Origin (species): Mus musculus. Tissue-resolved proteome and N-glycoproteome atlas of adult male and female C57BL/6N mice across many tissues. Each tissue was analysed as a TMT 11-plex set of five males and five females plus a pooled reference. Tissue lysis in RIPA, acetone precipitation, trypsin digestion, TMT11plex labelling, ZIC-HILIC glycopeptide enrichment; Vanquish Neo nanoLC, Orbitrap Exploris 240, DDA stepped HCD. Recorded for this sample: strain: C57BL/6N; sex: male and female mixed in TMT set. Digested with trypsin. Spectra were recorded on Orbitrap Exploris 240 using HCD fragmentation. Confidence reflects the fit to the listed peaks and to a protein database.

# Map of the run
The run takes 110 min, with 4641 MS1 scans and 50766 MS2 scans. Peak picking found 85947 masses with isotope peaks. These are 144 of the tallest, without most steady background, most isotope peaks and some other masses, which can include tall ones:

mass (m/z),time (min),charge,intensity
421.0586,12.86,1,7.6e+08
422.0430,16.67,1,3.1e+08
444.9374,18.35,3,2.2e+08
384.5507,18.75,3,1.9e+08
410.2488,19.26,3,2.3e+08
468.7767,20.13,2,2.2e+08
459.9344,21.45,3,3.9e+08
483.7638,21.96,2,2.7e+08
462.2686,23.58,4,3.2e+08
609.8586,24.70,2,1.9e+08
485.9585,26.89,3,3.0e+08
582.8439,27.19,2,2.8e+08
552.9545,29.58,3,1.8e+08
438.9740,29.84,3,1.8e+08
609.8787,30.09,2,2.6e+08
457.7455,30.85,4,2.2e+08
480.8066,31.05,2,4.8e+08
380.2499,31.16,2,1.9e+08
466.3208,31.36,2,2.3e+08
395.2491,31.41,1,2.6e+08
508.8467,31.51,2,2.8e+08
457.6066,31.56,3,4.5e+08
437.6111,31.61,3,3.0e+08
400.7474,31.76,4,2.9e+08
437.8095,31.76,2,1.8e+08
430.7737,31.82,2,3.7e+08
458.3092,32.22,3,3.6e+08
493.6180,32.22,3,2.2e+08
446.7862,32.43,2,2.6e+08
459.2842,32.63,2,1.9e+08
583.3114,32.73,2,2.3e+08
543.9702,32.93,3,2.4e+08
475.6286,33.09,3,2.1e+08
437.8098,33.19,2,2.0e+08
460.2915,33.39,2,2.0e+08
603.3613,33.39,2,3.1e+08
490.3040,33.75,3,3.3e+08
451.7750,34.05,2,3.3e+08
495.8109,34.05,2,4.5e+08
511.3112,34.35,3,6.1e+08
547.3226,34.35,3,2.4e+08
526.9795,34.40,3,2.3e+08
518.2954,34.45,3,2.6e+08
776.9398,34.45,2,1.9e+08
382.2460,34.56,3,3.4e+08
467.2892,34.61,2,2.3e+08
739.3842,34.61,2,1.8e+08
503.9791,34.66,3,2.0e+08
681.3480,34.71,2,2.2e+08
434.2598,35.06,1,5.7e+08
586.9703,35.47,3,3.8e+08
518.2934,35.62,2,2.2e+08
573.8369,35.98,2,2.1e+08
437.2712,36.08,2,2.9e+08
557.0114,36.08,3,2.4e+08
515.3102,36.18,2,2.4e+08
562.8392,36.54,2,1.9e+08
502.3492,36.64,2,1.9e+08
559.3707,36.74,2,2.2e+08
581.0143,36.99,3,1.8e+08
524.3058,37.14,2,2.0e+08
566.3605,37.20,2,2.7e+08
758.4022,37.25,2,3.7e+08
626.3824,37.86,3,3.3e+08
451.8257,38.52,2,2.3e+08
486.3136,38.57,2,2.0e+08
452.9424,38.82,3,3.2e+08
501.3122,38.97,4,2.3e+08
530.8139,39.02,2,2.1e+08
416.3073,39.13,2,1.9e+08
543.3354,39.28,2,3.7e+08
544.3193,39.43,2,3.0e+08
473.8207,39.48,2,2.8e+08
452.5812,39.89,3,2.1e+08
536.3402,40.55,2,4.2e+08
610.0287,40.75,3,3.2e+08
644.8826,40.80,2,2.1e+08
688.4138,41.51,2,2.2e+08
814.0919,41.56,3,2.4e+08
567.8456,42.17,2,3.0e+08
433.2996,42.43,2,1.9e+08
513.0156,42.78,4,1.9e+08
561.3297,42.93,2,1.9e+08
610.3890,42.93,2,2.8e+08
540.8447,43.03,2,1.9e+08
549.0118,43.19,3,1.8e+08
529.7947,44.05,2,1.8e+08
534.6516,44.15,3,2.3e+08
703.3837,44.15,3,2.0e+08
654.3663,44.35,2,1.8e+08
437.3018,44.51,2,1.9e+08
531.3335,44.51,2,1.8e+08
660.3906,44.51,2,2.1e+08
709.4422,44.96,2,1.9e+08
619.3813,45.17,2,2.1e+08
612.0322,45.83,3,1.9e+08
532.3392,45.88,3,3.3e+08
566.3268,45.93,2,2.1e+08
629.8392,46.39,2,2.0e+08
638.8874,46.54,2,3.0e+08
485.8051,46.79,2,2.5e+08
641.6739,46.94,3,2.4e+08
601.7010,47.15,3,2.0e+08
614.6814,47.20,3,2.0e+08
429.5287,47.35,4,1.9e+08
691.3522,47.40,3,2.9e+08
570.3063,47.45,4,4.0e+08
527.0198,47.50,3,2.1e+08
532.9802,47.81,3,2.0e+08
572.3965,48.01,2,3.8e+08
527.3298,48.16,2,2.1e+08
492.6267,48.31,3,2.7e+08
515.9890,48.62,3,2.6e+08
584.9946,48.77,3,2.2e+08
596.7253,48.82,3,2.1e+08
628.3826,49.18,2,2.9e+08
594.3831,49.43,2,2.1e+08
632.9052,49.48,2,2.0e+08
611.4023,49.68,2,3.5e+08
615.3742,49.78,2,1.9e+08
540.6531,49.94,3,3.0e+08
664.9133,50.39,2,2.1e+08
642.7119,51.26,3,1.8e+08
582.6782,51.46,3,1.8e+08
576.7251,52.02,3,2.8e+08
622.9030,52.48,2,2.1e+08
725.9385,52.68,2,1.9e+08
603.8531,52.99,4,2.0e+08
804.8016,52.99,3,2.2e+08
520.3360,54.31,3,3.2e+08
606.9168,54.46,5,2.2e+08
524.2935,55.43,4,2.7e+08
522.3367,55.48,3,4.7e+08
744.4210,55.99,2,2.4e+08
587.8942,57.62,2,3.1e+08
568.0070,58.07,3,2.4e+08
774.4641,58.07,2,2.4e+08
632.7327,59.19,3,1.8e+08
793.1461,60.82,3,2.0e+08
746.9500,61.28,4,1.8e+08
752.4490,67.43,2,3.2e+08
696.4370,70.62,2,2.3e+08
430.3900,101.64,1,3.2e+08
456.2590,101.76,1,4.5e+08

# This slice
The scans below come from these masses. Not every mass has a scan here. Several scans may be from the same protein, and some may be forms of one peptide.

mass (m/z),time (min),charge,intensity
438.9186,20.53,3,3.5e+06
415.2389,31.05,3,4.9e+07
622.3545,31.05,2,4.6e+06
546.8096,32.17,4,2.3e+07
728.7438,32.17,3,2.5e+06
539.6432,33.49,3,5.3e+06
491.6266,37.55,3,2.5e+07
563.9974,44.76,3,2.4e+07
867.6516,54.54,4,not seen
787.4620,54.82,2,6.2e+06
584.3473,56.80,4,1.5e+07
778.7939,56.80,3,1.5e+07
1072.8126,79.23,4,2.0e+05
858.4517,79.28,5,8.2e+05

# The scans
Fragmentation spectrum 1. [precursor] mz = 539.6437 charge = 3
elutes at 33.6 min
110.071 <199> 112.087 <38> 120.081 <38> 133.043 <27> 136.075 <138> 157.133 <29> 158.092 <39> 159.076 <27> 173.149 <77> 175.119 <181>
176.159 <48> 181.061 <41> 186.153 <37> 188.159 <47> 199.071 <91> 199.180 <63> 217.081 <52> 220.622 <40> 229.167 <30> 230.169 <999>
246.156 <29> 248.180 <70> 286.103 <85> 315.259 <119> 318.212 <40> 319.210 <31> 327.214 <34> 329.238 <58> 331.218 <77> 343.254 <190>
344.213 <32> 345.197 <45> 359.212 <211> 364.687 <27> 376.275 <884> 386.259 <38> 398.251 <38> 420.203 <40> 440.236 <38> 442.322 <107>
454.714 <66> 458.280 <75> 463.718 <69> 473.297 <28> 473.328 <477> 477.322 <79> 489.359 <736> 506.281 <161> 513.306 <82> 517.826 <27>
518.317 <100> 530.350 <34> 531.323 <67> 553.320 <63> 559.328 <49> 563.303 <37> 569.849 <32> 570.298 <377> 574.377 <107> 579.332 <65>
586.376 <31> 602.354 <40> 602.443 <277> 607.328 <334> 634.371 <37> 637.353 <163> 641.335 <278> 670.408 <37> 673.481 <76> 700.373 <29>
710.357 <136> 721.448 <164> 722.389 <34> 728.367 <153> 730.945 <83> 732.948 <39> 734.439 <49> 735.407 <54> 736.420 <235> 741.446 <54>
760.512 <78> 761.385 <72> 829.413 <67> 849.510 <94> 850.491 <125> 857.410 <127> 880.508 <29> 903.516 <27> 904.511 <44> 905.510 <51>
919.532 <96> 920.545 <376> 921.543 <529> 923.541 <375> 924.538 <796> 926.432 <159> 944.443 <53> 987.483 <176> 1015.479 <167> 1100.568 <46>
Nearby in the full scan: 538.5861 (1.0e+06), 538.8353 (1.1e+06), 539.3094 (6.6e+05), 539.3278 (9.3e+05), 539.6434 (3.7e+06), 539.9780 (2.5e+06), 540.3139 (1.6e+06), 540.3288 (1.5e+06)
First choice: RAVAGDASESALLK[TMT6plex]
P(correct): 99%
From: Sodium/potassium-transporting ATPase subunit alpha-1 (Atp1a1, Q8VDN2)
Ions assigned: immonium R-NH3 112.087 | tag ion 230.169 | b3 327.214 | b8++ 364.687 | y1 376.275 | b4 398.251 | b9-H2O++ 420.203 | b10-H2O++ 463.718 | y2 489.359 | b6 570.298 | y3 602.443 | b7 641.335 | y4 673.481 | a8 700.373 | b8-H2O 710.357 | b8 728.367 | y5 760.512 | a9 829.413 | b9 857.410 | b10-H2O 926.432 | b10 944.443 | a11 987.483 | b11 1015.479

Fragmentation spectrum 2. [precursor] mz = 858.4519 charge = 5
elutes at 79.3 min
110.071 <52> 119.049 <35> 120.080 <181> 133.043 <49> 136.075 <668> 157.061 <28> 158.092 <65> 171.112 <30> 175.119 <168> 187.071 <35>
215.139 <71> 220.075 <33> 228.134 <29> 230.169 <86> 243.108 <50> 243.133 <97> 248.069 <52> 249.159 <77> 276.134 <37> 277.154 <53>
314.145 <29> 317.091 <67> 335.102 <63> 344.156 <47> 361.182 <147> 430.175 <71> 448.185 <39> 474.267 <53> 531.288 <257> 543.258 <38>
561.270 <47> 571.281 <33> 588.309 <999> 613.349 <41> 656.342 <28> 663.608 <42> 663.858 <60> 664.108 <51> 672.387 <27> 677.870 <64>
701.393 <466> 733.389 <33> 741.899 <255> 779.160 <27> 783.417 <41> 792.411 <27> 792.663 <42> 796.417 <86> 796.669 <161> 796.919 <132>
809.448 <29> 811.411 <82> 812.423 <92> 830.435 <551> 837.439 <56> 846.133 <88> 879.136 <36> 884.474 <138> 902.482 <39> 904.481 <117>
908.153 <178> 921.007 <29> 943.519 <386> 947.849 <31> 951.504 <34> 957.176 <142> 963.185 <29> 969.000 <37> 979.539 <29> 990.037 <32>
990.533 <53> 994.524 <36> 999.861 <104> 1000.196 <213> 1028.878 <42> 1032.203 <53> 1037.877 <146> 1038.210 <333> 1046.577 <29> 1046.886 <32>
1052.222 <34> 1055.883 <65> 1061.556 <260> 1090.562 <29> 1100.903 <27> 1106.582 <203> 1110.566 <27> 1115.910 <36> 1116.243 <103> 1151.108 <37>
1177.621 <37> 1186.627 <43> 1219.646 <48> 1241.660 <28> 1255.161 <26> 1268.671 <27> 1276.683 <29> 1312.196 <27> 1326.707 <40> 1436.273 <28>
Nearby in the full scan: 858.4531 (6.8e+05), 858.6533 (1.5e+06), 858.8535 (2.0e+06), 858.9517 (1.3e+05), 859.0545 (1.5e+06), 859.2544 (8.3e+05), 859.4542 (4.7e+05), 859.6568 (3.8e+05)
First choice: C[Carbamidomethyl]SSILLHGK[TMT6plex]EQPLDEELK[TMT6plex]DAFQNAYLELGGLGER
P(correct): 99%
From: Sodium/potassium-transporting ATPase subunit alpha-1 (Atp1a1, Q8VDN2)
Ions assigned: immonium H 110.071 | immonium F 120.080 | a1 133.043 | immonium Y 136.075 | y1-NH3 158.092 | int. LG 171.112 | y1 175.119 | int. DA 187.071 | int. EL-CO 215.139 | a2 220.075 | int. LGG 228.134 | tag ion 230.169 | int. QN 243.108 | int. EL 243.133 | b2 248.069 | int. YL-CO 249.159 | int. FQ 276.134 | int. YL 277.154 | int. QNA 314.145 | b3-H2O 317.091 | b3 335.102 | y3-NH3 344.156 | y3 361.182 | b4-H2O 430.175 | b4 448.185 | y4 474.267 | y5 531.288 | b5-H2O 543.258 | b5 561.270 | y6-NH3 571.281 | y6 588.309 | b9++ 613.349 | b6-H2O 656.342 | int. GK[TMT6plex]EQ 672.387 | b10++ 677.870 | y7 701.393 | b11-NH3++ 733.389 | b11++ 741.899 | a7 783.417 | b7 811.411 | y8-H2O 812.423 | y8 830.435 | b18+++ 846.133 | b19+++ 884.474 | b14++ 904.481 | b20+++ 908.153 | y9 943.519 | b21+++ 957.176 | b15++ 969.000 | b22+++ 999.861 | b22+++ M+1 1000.196 | b23+++ 1037.877 | b23+++ M+1 1038.210 | b24+++ 1061.556 | y10 1106.582 | b25+++ 1115.910 | b25+++ M+1 1116.243 | y11 1177.621

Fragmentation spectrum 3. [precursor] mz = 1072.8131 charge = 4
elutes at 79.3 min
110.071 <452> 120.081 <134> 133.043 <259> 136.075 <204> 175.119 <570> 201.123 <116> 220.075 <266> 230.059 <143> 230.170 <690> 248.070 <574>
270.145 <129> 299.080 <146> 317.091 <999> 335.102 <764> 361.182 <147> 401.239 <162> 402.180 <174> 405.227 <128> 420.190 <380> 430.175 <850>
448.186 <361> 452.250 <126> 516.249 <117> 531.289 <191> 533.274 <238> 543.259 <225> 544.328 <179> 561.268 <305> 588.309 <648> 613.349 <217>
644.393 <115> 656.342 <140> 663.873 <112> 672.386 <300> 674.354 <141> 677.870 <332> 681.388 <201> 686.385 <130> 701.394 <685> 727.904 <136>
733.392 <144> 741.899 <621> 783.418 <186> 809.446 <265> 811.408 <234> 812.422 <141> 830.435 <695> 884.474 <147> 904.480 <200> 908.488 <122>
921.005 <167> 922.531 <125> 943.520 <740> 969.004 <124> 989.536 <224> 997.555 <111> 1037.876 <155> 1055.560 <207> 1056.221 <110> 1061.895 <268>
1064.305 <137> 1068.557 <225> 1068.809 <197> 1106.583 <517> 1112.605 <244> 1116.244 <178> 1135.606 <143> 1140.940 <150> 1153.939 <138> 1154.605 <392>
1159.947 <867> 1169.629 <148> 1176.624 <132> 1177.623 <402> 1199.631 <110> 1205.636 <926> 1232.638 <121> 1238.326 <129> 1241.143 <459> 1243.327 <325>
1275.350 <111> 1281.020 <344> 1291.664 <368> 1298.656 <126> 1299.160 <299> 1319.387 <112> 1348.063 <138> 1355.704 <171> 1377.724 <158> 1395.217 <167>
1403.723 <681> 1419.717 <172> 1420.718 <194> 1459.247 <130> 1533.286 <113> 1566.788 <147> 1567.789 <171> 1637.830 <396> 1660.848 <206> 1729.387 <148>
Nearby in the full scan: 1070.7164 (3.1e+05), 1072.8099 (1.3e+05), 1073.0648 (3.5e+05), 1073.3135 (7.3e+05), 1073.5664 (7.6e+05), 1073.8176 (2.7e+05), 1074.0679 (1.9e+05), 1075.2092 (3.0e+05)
The same neutral mass as scan 2, at another charge and at about the same time. Recurring here: scan 2's y3, y5, y6, y7, y8, y9, y10 and y11.
First choice: C[Carbamidomethyl]SSILLHGK[TMT6plex]EQPLDEELK[TMT6plex]DAFQNAYLELGGLGER
P(correct): 99%
From: Sodium/potassium-transporting ATPase subunit alpha-1 (Atp1a1, Q8VDN2)
Ions assigned: immonium H 110.071 | immonium F 120.081 | a1 133.043 | immonium Y 136.075 | y1 175.119 | int. SI 201.123 | a2 220.075 | b2-H2O 230.059 | tag ion 230.170 | b2 248.070 | b3-H2O 317.091 | b3 335.102 | y3 361.182 | int. SSIL 401.239 | a4 420.190 | b4-H2O 430.175 | b4 448.186 | b10+++ 452.250 | y5 531.289 | a5 533.274 | b5-H2O 543.259 | int. GK[TMT6plex]E 544.328 | b5 561.268 | y6 588.309 | b9++ 613.349 | b6-H2O 656.342 | int. GK[TMT6plex]EQ 672.386 | b6 674.354 | b10++ 677.870 | int. HGK[TMT6plex]E 681.388 | y7 701.394 | b11-NH3++ 733.392 | b11++ 741.899 | a7 783.418 | b7 811.408 | y8-H2O 812.422 | y8 830.435 | b19+++ 884.474 | b14++ 904.480 | y9 943.520 | b15++ 969.004 | b23+++ 1037.876 | y17++ 1055.560 | p-NH3++++ 1068.557 | p-NH3++++ M+1 1068.809 | y10 1106.583 | y26+++ 1140.940 | y27+++ 1159.947 | y19++ 1176.624 | y11 1177.623 | y28+++ 1205.636 | y20-NH3++ 1232.638 | y20++ 1241.143 | y29+++ 1243.327 | y30+++ 1281.020 | y12 1291.664 | y21++ 1298.656 | y21++ M+1 1299.160 | y23-NH3++ 1395.217 | y23++ 1403.723 | y13 1419.717 | y13 M+1 1420.718 | y24-NH3++ 1459.247 | y14 1566.788 | y14 M+1 1567.789 | y15 1637.830

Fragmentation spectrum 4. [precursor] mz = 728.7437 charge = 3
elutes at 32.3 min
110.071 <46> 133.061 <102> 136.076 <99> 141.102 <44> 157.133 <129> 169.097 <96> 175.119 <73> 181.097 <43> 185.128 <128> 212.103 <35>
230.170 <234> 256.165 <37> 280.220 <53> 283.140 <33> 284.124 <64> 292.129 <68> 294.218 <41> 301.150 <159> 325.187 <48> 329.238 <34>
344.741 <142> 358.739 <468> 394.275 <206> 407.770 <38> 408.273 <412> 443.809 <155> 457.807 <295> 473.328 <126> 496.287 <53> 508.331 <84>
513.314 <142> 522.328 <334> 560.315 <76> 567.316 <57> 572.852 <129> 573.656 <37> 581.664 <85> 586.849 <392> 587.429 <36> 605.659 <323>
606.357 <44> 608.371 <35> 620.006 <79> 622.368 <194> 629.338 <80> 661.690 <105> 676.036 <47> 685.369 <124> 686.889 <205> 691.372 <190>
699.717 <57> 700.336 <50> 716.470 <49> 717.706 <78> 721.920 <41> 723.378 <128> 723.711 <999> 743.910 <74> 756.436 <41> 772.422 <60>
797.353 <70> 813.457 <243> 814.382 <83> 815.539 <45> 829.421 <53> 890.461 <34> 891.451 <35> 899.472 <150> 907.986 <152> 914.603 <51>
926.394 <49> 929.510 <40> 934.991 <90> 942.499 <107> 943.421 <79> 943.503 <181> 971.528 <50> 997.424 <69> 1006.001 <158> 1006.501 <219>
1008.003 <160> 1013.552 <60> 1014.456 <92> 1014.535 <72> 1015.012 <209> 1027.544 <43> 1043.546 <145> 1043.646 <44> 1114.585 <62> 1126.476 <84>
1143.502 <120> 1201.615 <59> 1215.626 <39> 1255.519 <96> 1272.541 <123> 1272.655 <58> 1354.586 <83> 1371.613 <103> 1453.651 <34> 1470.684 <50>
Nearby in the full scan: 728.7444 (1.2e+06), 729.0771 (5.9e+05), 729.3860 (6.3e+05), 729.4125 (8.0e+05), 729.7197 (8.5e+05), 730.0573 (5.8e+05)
First choice: unknown

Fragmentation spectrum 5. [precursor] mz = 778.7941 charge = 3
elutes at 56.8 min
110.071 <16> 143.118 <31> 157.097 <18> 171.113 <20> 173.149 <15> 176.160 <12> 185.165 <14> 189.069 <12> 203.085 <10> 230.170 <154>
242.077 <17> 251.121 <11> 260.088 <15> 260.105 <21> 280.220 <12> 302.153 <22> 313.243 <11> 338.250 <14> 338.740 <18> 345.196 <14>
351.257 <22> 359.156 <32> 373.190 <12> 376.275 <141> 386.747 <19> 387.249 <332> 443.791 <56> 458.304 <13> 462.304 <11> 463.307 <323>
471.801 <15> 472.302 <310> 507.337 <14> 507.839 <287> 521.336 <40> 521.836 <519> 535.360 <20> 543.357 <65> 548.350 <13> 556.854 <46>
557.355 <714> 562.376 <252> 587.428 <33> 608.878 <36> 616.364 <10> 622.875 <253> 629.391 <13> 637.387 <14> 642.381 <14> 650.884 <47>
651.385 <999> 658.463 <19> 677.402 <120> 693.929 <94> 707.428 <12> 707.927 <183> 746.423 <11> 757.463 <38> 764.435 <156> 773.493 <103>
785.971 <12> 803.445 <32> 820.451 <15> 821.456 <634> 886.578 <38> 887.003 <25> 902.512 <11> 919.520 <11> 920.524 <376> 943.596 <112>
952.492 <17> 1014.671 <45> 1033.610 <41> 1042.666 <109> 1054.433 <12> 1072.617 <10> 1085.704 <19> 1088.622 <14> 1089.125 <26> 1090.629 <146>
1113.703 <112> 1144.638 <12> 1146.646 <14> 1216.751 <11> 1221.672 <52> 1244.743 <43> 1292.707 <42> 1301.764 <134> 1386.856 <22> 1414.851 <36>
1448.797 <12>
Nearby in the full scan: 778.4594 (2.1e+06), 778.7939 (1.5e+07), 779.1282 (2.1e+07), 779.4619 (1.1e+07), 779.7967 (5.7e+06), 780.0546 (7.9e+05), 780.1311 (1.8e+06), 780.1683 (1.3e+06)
First choice: [TMT6plex]-K[TMT6plex]ADIGVAMGIVGSDVSK[TMT6plex]
P(correct): 99%
From: Sodium/potassium-transporting ATPase subunit alpha-1 (Atp1a1, Q8VDN2)
Ions assigned: int. IG-CO 143.118 | int. GV 157.097 | int. IG 171.113 | int. MG 189.069 | int. AM 203.085 | tag ion 230.170 | int. GSD-H2O 242.077 | int. GSD 260.088 | int. AMG 260.105 | int. VAM 302.153 | int. VGSD 359.156 | int. AMGI 373.190 | y1 376.275 | b3++ 387.249 | b4++ 443.791 | y2 463.307 | b5++ 472.302 | b6++ 521.836 | b7-H2O++ 548.350 | b7++ 557.355 | y3 562.376 | b1 587.428 | b8++ 622.875 | b9-H2O++ 642.381 | b9++ 651.385 | b2 658.463 | y4 677.402 | b10++ 707.927 | y5-H2O 746.423 | b11++ 757.463 | y5 764.435 | b3 773.493 | b12++ 785.971 | y6-H2O 803.445 | y6 821.456 | b4 886.578 | b14++ 887.003 | y7-H2O 902.512 | y7 920.524 | b5 943.596 | a6 1014.671 | y8 1033.610 | b6 1042.666 | y9-H2O 1072.617 | a7 1085.704 | y9 1090.629 | b7 1113.703 | a8 1216.751 | y10 1221.672 | b8 1244.743 | y11 1292.707 | b9 1301.764 | a10 1386.856 | b10 1414.851 | y13 1448.797

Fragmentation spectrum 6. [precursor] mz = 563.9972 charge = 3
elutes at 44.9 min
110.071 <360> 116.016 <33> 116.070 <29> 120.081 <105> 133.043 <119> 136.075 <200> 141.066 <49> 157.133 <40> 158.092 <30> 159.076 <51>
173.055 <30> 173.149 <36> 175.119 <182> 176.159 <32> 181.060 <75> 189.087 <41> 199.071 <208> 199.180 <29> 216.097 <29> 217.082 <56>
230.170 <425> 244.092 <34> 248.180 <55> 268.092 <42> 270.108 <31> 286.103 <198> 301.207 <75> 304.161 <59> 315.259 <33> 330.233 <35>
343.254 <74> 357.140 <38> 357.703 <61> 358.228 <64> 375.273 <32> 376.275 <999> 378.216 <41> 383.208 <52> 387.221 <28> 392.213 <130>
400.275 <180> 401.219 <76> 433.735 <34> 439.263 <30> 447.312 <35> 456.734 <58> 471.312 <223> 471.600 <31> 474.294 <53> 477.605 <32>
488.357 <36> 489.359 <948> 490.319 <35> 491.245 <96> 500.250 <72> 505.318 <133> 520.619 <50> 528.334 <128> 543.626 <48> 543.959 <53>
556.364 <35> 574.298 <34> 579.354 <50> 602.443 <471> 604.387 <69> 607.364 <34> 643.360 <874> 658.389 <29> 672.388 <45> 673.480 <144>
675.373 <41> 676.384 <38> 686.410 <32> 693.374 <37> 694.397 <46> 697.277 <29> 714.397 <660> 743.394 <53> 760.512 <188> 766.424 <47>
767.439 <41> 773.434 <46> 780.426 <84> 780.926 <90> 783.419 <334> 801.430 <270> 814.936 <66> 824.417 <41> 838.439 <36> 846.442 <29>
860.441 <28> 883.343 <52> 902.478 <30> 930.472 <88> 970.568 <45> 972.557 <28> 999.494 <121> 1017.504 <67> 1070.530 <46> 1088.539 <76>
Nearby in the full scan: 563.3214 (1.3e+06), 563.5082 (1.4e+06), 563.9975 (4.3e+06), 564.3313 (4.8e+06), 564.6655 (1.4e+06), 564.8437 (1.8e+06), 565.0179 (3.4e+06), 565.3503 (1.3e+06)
Compared with scan 1, this peptide measures about 73.06 Da heavier. Recurring here: that scan's y1, y2, y3, y4 and y5. Shifted by that mass: scan 1's b3 to 400.275 (b2 here), b4 to 471.312 (b3 here), b6 to 643.360 (b5 here), b7 to 714.397 (b6 here), b8 to 801.430 (b7 here).
First choice: [TMT6plex]-AVAGDASESALLK[TMT6plex]
P(correct): 99%
From: Sodium/potassium-transporting ATPase subunit alpha-1 (Atp1a1, Q8VDN2)
Ions assigned: int. AS-H2O 141.066 | int. AS 159.076 | int. GD 173.055 | int. SE-CO 189.087 | int. SE-H2O 199.071 | int. SE 217.082 | tag ion 230.170 | int. AGD 244.092 | b1 301.207 | y1 376.275 | b2 400.275 | b3 471.312 | y2 489.359 | b4 528.334 | y3 602.443 | b5 643.360 | y4 673.480 | b6 714.397 | y5 760.512 | a7 773.434 | b7-H2O 783.419 | b7 801.430 | a8 902.478 | b8 930.472 | b9-H2O 999.494 | b9 1017.504 | b10-H2O 1070.530 | b10 1088.539

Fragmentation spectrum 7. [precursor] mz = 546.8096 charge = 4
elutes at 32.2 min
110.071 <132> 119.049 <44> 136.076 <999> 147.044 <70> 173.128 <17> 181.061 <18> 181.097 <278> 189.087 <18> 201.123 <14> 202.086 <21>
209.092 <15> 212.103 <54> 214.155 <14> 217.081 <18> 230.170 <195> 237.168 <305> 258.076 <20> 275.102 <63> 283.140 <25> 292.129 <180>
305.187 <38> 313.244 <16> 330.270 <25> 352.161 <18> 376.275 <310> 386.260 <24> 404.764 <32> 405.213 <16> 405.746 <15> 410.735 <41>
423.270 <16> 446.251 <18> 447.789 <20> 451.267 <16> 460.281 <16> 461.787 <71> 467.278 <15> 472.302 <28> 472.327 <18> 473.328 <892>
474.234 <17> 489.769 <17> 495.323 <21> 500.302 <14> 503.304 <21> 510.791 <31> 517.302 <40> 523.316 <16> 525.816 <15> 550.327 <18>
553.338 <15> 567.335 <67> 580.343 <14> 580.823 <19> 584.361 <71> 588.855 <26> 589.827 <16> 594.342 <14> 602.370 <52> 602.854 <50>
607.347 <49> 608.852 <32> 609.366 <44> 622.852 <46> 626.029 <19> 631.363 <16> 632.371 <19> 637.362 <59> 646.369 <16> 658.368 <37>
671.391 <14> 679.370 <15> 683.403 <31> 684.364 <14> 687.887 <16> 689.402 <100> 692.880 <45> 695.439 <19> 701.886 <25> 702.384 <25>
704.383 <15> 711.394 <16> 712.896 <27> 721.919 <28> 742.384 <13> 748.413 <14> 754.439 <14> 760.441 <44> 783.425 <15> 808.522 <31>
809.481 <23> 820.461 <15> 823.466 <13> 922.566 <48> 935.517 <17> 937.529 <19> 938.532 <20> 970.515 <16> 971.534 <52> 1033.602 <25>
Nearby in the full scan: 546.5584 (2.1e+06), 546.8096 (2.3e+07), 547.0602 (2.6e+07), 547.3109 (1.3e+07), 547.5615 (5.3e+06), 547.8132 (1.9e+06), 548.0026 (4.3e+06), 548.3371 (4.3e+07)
First choice: YQLSIHK[TMT6plex]NPNASEPK[TMT6plex]
P(correct): 99%
From: Sodium/potassium-transporting ATPase subunit alpha-1 (Atp1a1, Q8VDN2)
Ions assigned: immonium H 110.071 | immonium Y 136.076 | int. LS-CO 173.128 | int. SE-CO 189.087 | int. LS 201.123 | int. NP 212.103 | int. SE 217.081 | tag ion 230.170 | y2++ 237.168 | b2-NH3 275.102 | int. PNA 283.140 | b2 292.129 | y1 376.275 | b3 405.213 | int. LSIH 451.267 | y2 473.328 | b4-H2O 474.234 | int. HK[TMT6plex] 495.323 | b7++ 550.327 | y3-H2O 584.361 | y3 602.370 | b8++ 607.347 | int. HK[TMT6plex]N 609.366 | y4-H2O 671.391 | int. K[TMT6plex]NPN 683.403 | y4 689.402 | int. SIHK[TMT6plex] 695.439 | b10-NH3++ 704.383 | b10++ 712.896 | y9++ 721.919 | b6 742.384 | b11++ 748.413 | y5 760.441 | y13-NH3++ 938.532 | y7 971.534

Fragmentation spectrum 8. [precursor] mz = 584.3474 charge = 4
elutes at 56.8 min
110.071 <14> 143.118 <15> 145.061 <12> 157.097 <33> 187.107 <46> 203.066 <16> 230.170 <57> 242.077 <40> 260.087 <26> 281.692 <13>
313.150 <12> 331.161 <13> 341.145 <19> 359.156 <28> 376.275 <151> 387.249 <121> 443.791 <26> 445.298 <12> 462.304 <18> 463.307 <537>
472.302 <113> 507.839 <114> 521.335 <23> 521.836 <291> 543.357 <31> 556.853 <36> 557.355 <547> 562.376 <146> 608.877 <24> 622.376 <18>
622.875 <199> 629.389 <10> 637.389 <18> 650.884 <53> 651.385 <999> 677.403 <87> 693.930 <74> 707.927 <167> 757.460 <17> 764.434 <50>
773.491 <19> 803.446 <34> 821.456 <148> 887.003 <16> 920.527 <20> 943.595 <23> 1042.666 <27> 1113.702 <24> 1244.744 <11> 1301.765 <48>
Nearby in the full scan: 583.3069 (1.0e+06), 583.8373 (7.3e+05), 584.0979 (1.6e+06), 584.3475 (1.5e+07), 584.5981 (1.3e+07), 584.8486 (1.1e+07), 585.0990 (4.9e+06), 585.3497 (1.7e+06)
Same neutral mass as scan 5, at another charge and at about the same time. Recurring here: that scan's b14++, y1, y2, y3, y4, y5, y6 and y7.
First choice: [TMT6plex]-K[TMT6plex]ADIGVAMGIVGSDVSK[TMT6plex]
P(correct): 99%
From: Sodium/potassium-transporting ATPase subunit alpha-1 (Atp1a1, Q8VDN2)
Ions assigned: int. GS 145.061 | int. GV 157.097 | int. VS 187.107 | int. SD 203.066 | tag ion 230.170 | int. GSD-H2O 242.077 | int. GSD 260.087 | y3++ 281.692 | int. VGSD 359.156 | y1 376.275 | b3++ 387.249 | b4++ 443.791 | y2-H2O 445.298 | y2 463.307 | b5++ 472.302 | b6++ 521.836 | b7++ 557.355 | y3 562.376 | b8++ 622.875 | b9++ 651.385 | y4 677.403 | b10++ 707.927 | b11++ 757.460 | y5 764.434 | b3 773.491 | y6-H2O 803.446 | y6 821.456 | b14++ 887.003 | y7 920.527 | b5 943.595 | b6 1042.666 | b7 1113.702 | b8 1244.744 | b9 1301.765

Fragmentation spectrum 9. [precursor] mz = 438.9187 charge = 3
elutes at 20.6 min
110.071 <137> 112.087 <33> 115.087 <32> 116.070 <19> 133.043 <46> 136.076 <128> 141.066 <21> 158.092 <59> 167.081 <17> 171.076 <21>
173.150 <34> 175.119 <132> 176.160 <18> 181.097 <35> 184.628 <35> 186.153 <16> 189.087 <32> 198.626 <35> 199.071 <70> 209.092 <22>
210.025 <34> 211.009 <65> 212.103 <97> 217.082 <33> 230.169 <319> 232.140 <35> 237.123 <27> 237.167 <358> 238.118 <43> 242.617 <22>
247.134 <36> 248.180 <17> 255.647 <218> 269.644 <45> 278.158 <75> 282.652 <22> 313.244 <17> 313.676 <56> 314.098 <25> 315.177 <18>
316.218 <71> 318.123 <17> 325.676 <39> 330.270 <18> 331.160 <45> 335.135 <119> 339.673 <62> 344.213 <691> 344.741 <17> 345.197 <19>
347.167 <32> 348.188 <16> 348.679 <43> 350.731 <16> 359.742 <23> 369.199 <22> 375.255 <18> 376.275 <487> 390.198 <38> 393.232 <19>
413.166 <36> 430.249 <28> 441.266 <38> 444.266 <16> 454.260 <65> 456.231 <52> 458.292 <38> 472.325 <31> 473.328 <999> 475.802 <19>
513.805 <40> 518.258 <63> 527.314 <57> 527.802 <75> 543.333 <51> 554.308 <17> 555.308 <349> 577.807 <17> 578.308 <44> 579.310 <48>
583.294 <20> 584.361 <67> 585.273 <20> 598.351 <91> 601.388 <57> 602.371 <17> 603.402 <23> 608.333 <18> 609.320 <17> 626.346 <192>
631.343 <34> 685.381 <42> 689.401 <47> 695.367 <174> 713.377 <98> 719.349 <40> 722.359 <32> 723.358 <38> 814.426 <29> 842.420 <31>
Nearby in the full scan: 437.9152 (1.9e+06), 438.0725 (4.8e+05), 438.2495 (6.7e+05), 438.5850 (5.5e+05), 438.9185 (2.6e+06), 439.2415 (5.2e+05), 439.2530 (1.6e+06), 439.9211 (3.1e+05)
Against scan 7, this peptide measures about 869.48 Da lighter. Shared peaks include that scan's y1, y2, y2++, y3 and y4.
First choice: [TMT6plex]-NPNASEPK[TMT6plex]
P(correct): 99%
From: Sodium/potassium-transporting ATPase subunit alpha-1 (Atp1a1, Q8VDN2)
Ions assigned: int. SE-CO 189.087 | int. SE-H2O 199.071 | int. PN 212.103 | int. SE 217.082 | tag ion 230.169 | y2++ 237.167 | a1 316.218 | b1 344.213 | y1 376.275 | b2 441.266 | y2 473.328 | a3 527.314 | b3 555.308 | y3-H2O 584.361 | a4 598.351 | y3 602.371 | b4-H2O 608.333 | b4-NH3 609.320 | b4 626.346 | a5 685.381 | y4 689.401 | b5-H2O 695.367 | b5 713.377 | a6 814.426 | b6 842.420

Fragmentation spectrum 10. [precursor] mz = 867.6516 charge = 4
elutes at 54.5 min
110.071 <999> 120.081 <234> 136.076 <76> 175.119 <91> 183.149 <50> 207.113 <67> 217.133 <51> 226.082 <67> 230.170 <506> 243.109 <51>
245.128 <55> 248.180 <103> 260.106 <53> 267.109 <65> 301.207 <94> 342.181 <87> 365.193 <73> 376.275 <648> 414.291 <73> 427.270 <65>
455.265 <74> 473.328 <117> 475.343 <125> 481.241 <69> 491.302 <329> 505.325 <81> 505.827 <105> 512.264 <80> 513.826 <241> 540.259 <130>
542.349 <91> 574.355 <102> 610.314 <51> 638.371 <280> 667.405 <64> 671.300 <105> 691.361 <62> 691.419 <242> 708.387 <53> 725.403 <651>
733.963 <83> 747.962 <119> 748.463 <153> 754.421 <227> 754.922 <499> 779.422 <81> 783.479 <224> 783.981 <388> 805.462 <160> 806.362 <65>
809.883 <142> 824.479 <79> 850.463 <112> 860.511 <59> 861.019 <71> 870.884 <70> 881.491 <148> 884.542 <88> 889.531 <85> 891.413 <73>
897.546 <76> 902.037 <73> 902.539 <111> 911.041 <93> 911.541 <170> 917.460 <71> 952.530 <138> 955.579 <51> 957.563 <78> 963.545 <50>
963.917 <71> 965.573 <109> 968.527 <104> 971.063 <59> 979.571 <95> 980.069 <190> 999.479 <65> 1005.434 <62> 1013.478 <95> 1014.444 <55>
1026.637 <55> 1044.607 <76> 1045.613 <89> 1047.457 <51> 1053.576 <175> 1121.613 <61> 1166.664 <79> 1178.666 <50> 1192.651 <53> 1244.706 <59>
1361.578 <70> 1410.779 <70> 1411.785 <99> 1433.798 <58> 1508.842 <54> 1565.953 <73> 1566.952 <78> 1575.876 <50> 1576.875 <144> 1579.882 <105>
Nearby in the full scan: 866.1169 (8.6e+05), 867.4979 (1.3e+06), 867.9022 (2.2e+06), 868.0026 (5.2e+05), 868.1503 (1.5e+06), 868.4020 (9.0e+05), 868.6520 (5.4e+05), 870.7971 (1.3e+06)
First choice: MTVAHMWFDNQIHEADTTENQSGVSFDK[TMT6plex]
P(correct): 99%
From: Sodium/potassium-transporting ATPase subunit alpha-1 (Atp1a1, Q8VDN2)
Ions assigned: immonium H 110.071 | immonium F 120.081 | tag ion 230.170 | y1 376.275 | y2 491.302 | a5 512.264 | b5 540.259 | y3 638.371 | b6 671.300 | y4 725.403 | b13++ 806.362 | b14++ 870.884 | y6 881.491 | b16++ 963.917 | y7 968.527 | b17-H2O++ 1005.434 | b17++ 1014.444 | b11 1361.578

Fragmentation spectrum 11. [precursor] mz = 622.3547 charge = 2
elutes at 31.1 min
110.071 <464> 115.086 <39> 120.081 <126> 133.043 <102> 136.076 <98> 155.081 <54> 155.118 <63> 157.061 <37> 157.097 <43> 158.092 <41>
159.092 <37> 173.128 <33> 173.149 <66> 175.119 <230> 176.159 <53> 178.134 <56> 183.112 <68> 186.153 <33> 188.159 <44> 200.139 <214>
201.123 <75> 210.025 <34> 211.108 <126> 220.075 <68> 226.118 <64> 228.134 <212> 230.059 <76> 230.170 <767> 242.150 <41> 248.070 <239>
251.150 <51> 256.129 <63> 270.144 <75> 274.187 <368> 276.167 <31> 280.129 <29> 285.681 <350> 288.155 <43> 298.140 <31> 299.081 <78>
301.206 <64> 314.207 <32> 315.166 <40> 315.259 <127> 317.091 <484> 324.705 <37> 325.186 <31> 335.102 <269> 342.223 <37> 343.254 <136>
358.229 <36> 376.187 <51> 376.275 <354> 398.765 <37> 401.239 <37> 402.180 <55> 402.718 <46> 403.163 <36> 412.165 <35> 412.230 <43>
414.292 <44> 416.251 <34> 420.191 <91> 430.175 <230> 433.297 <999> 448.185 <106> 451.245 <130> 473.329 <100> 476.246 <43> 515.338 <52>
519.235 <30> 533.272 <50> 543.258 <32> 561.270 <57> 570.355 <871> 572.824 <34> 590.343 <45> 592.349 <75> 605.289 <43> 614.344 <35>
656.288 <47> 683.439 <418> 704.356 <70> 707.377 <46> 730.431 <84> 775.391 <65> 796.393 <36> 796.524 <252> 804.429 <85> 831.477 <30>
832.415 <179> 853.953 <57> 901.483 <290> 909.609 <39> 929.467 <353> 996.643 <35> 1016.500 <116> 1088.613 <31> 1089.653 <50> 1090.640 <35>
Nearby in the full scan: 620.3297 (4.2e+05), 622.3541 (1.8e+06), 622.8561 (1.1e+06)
Relative to scan 2, the neutral mass is about 3044.53 Da lighter. Shared peaks include that scan's b2, b3, b4 and b5.
First choice: C[Carbamidomethyl]SSILLHGK[TMT6plex]
P(correct): 99%
From: Sodium/potassium-transporting ATPase subunit alpha-1 (Atp1a1, Q8VDN2)
Ions assigned: immonium H 110.071 | a1 133.043 | int. SI-CO 173.128 | int. SI-H2O 183.112 | int. SI 201.123 | a2 220.075 | b2-H2O 230.059 | tag ion 230.170 | b2 248.070 | int. LH 251.150 | int. SSI-H2O 270.144 | int. SSI 288.155 | int. SIL 314.207 | b3-H2O 317.091 | b3 335.102 | y4++ 342.223 | y1 376.275 | y5++ 398.765 | int. SSIL 401.239 | a4 420.191 | b4-H2O 430.175 | y2 433.297 | b4 448.185 | a5 533.272 | b5-H2O 543.258 | b5 561.270 | y3 570.355 | y4 683.439 | y5 796.524 | y6 909.609 | y7 996.643

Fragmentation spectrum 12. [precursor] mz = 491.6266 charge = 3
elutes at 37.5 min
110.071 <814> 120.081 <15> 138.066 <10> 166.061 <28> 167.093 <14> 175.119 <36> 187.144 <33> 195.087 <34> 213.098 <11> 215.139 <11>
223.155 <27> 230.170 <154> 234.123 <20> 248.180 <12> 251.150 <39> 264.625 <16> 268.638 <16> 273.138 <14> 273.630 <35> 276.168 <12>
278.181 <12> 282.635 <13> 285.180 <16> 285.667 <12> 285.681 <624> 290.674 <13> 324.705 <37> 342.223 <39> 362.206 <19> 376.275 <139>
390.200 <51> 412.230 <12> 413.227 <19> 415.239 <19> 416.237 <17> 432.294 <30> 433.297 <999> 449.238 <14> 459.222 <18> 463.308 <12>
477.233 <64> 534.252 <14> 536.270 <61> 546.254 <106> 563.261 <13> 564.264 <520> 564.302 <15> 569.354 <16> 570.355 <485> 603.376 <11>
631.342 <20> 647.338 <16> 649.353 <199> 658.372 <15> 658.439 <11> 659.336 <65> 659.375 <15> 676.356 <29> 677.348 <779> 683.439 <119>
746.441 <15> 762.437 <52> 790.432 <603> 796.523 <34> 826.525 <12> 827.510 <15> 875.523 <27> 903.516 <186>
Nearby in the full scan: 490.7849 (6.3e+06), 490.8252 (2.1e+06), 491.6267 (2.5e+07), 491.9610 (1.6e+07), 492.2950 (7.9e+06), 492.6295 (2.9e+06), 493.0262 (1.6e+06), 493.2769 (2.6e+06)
Against scan 11, this peptide measures about 229.16 Da heavier. Shared peaks include that scan's y1, y2, y3, y4, y4++ and y5. Moved by the same mass: that scan's b2 to 477.233, b3 to 564.264, b4 to 677.348, b5 to 790.432.
First choice: [TMT6plex]-C[Carbamidomethyl]SSILLHGK[TMT6plex]
P(correct): 99%
From: Sodium/potassium-transporting ATPase subunit alpha-1 (Atp1a1, Q8VDN2)
Ions assigned: immonium H 110.071 | int. HG-CO 167.093 | int. HG 195.087 | int. LH-CO 223.155 | tag ion 230.170 | int. LH 251.150 | y3++ 285.681 | y4++ 342.223 | a1 362.206 | y1 376.275 | b1 390.200 | y2 433.297 | a2 449.238 | b2-H2O 459.222 | b2 477.233 | a3 536.270 | b3-H2O 546.254 | b3 564.264 | y3 570.355 | a4 649.353 | b4-H2O 659.336 | b4 677.348 | y4 683.439 | a5 762.437 | b5 790.432 | y5 796.523 | a6 875.523 | b6 903.516

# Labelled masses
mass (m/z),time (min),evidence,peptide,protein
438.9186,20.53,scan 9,[TMT6plex]-NPNASEPK[TMT6plex],Atp1a1
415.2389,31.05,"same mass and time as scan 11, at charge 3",C[Carbamidomethyl]SSILLHGK[TMT6plex],Atp1a1
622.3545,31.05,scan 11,C[Carbamidomethyl]SSILLHGK[TMT6plex],Atp1a1
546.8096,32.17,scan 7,YQLSIHK[TMT6plex]NPNASEPK[TMT6plex],Atp1a1
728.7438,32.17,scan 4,unlabelled,-
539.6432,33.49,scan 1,RAVAGDASESALLK[TMT6plex],Atp1a1
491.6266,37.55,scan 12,[TMT6plex]-C[Carbamidomethyl]SSILLHGK[TMT6plex],Atp1a1
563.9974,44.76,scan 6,[TMT6plex]-AVAGDASESALLK[TMT6plex],Atp1a1
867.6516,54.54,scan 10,MTVAHMWFDNQIHEADTTENQSGVSFDK[TMT6plex],Atp1a1
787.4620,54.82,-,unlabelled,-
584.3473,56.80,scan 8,[TMT6plex]-K[TMT6plex]ADIGVAMGIVGSDVSK[TMT6plex],Atp1a1
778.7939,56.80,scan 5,[TMT6plex]-K[TMT6plex]ADIGVAMGIVGSDVSK[TMT6plex],Atp1a1
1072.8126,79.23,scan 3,C[Carbamidomethyl]SSILLHGK[TMT6plex]EQPLDEELK[TMT6plex]DAFQNAYLELGGLGER,Atp1a1
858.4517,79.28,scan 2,C[Carbamidomethyl]SSILLHGK[TMT6plex]EQPLDEELK[TMT6plex]DAFQNAYLELGGLGER,Atp1a1

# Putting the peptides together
- Scans 1, 2, 3, 5, 6, 7, 8, 9, 10, 11 and 12: 8 peptides of Sodium/potassium-transporting ATPase subunit alpha-1 (Atp1a1, Q8VDN2). These scans cover residues 386-413, 445-458, 488-502, 518-551 and 727-743 of its 1023 residues.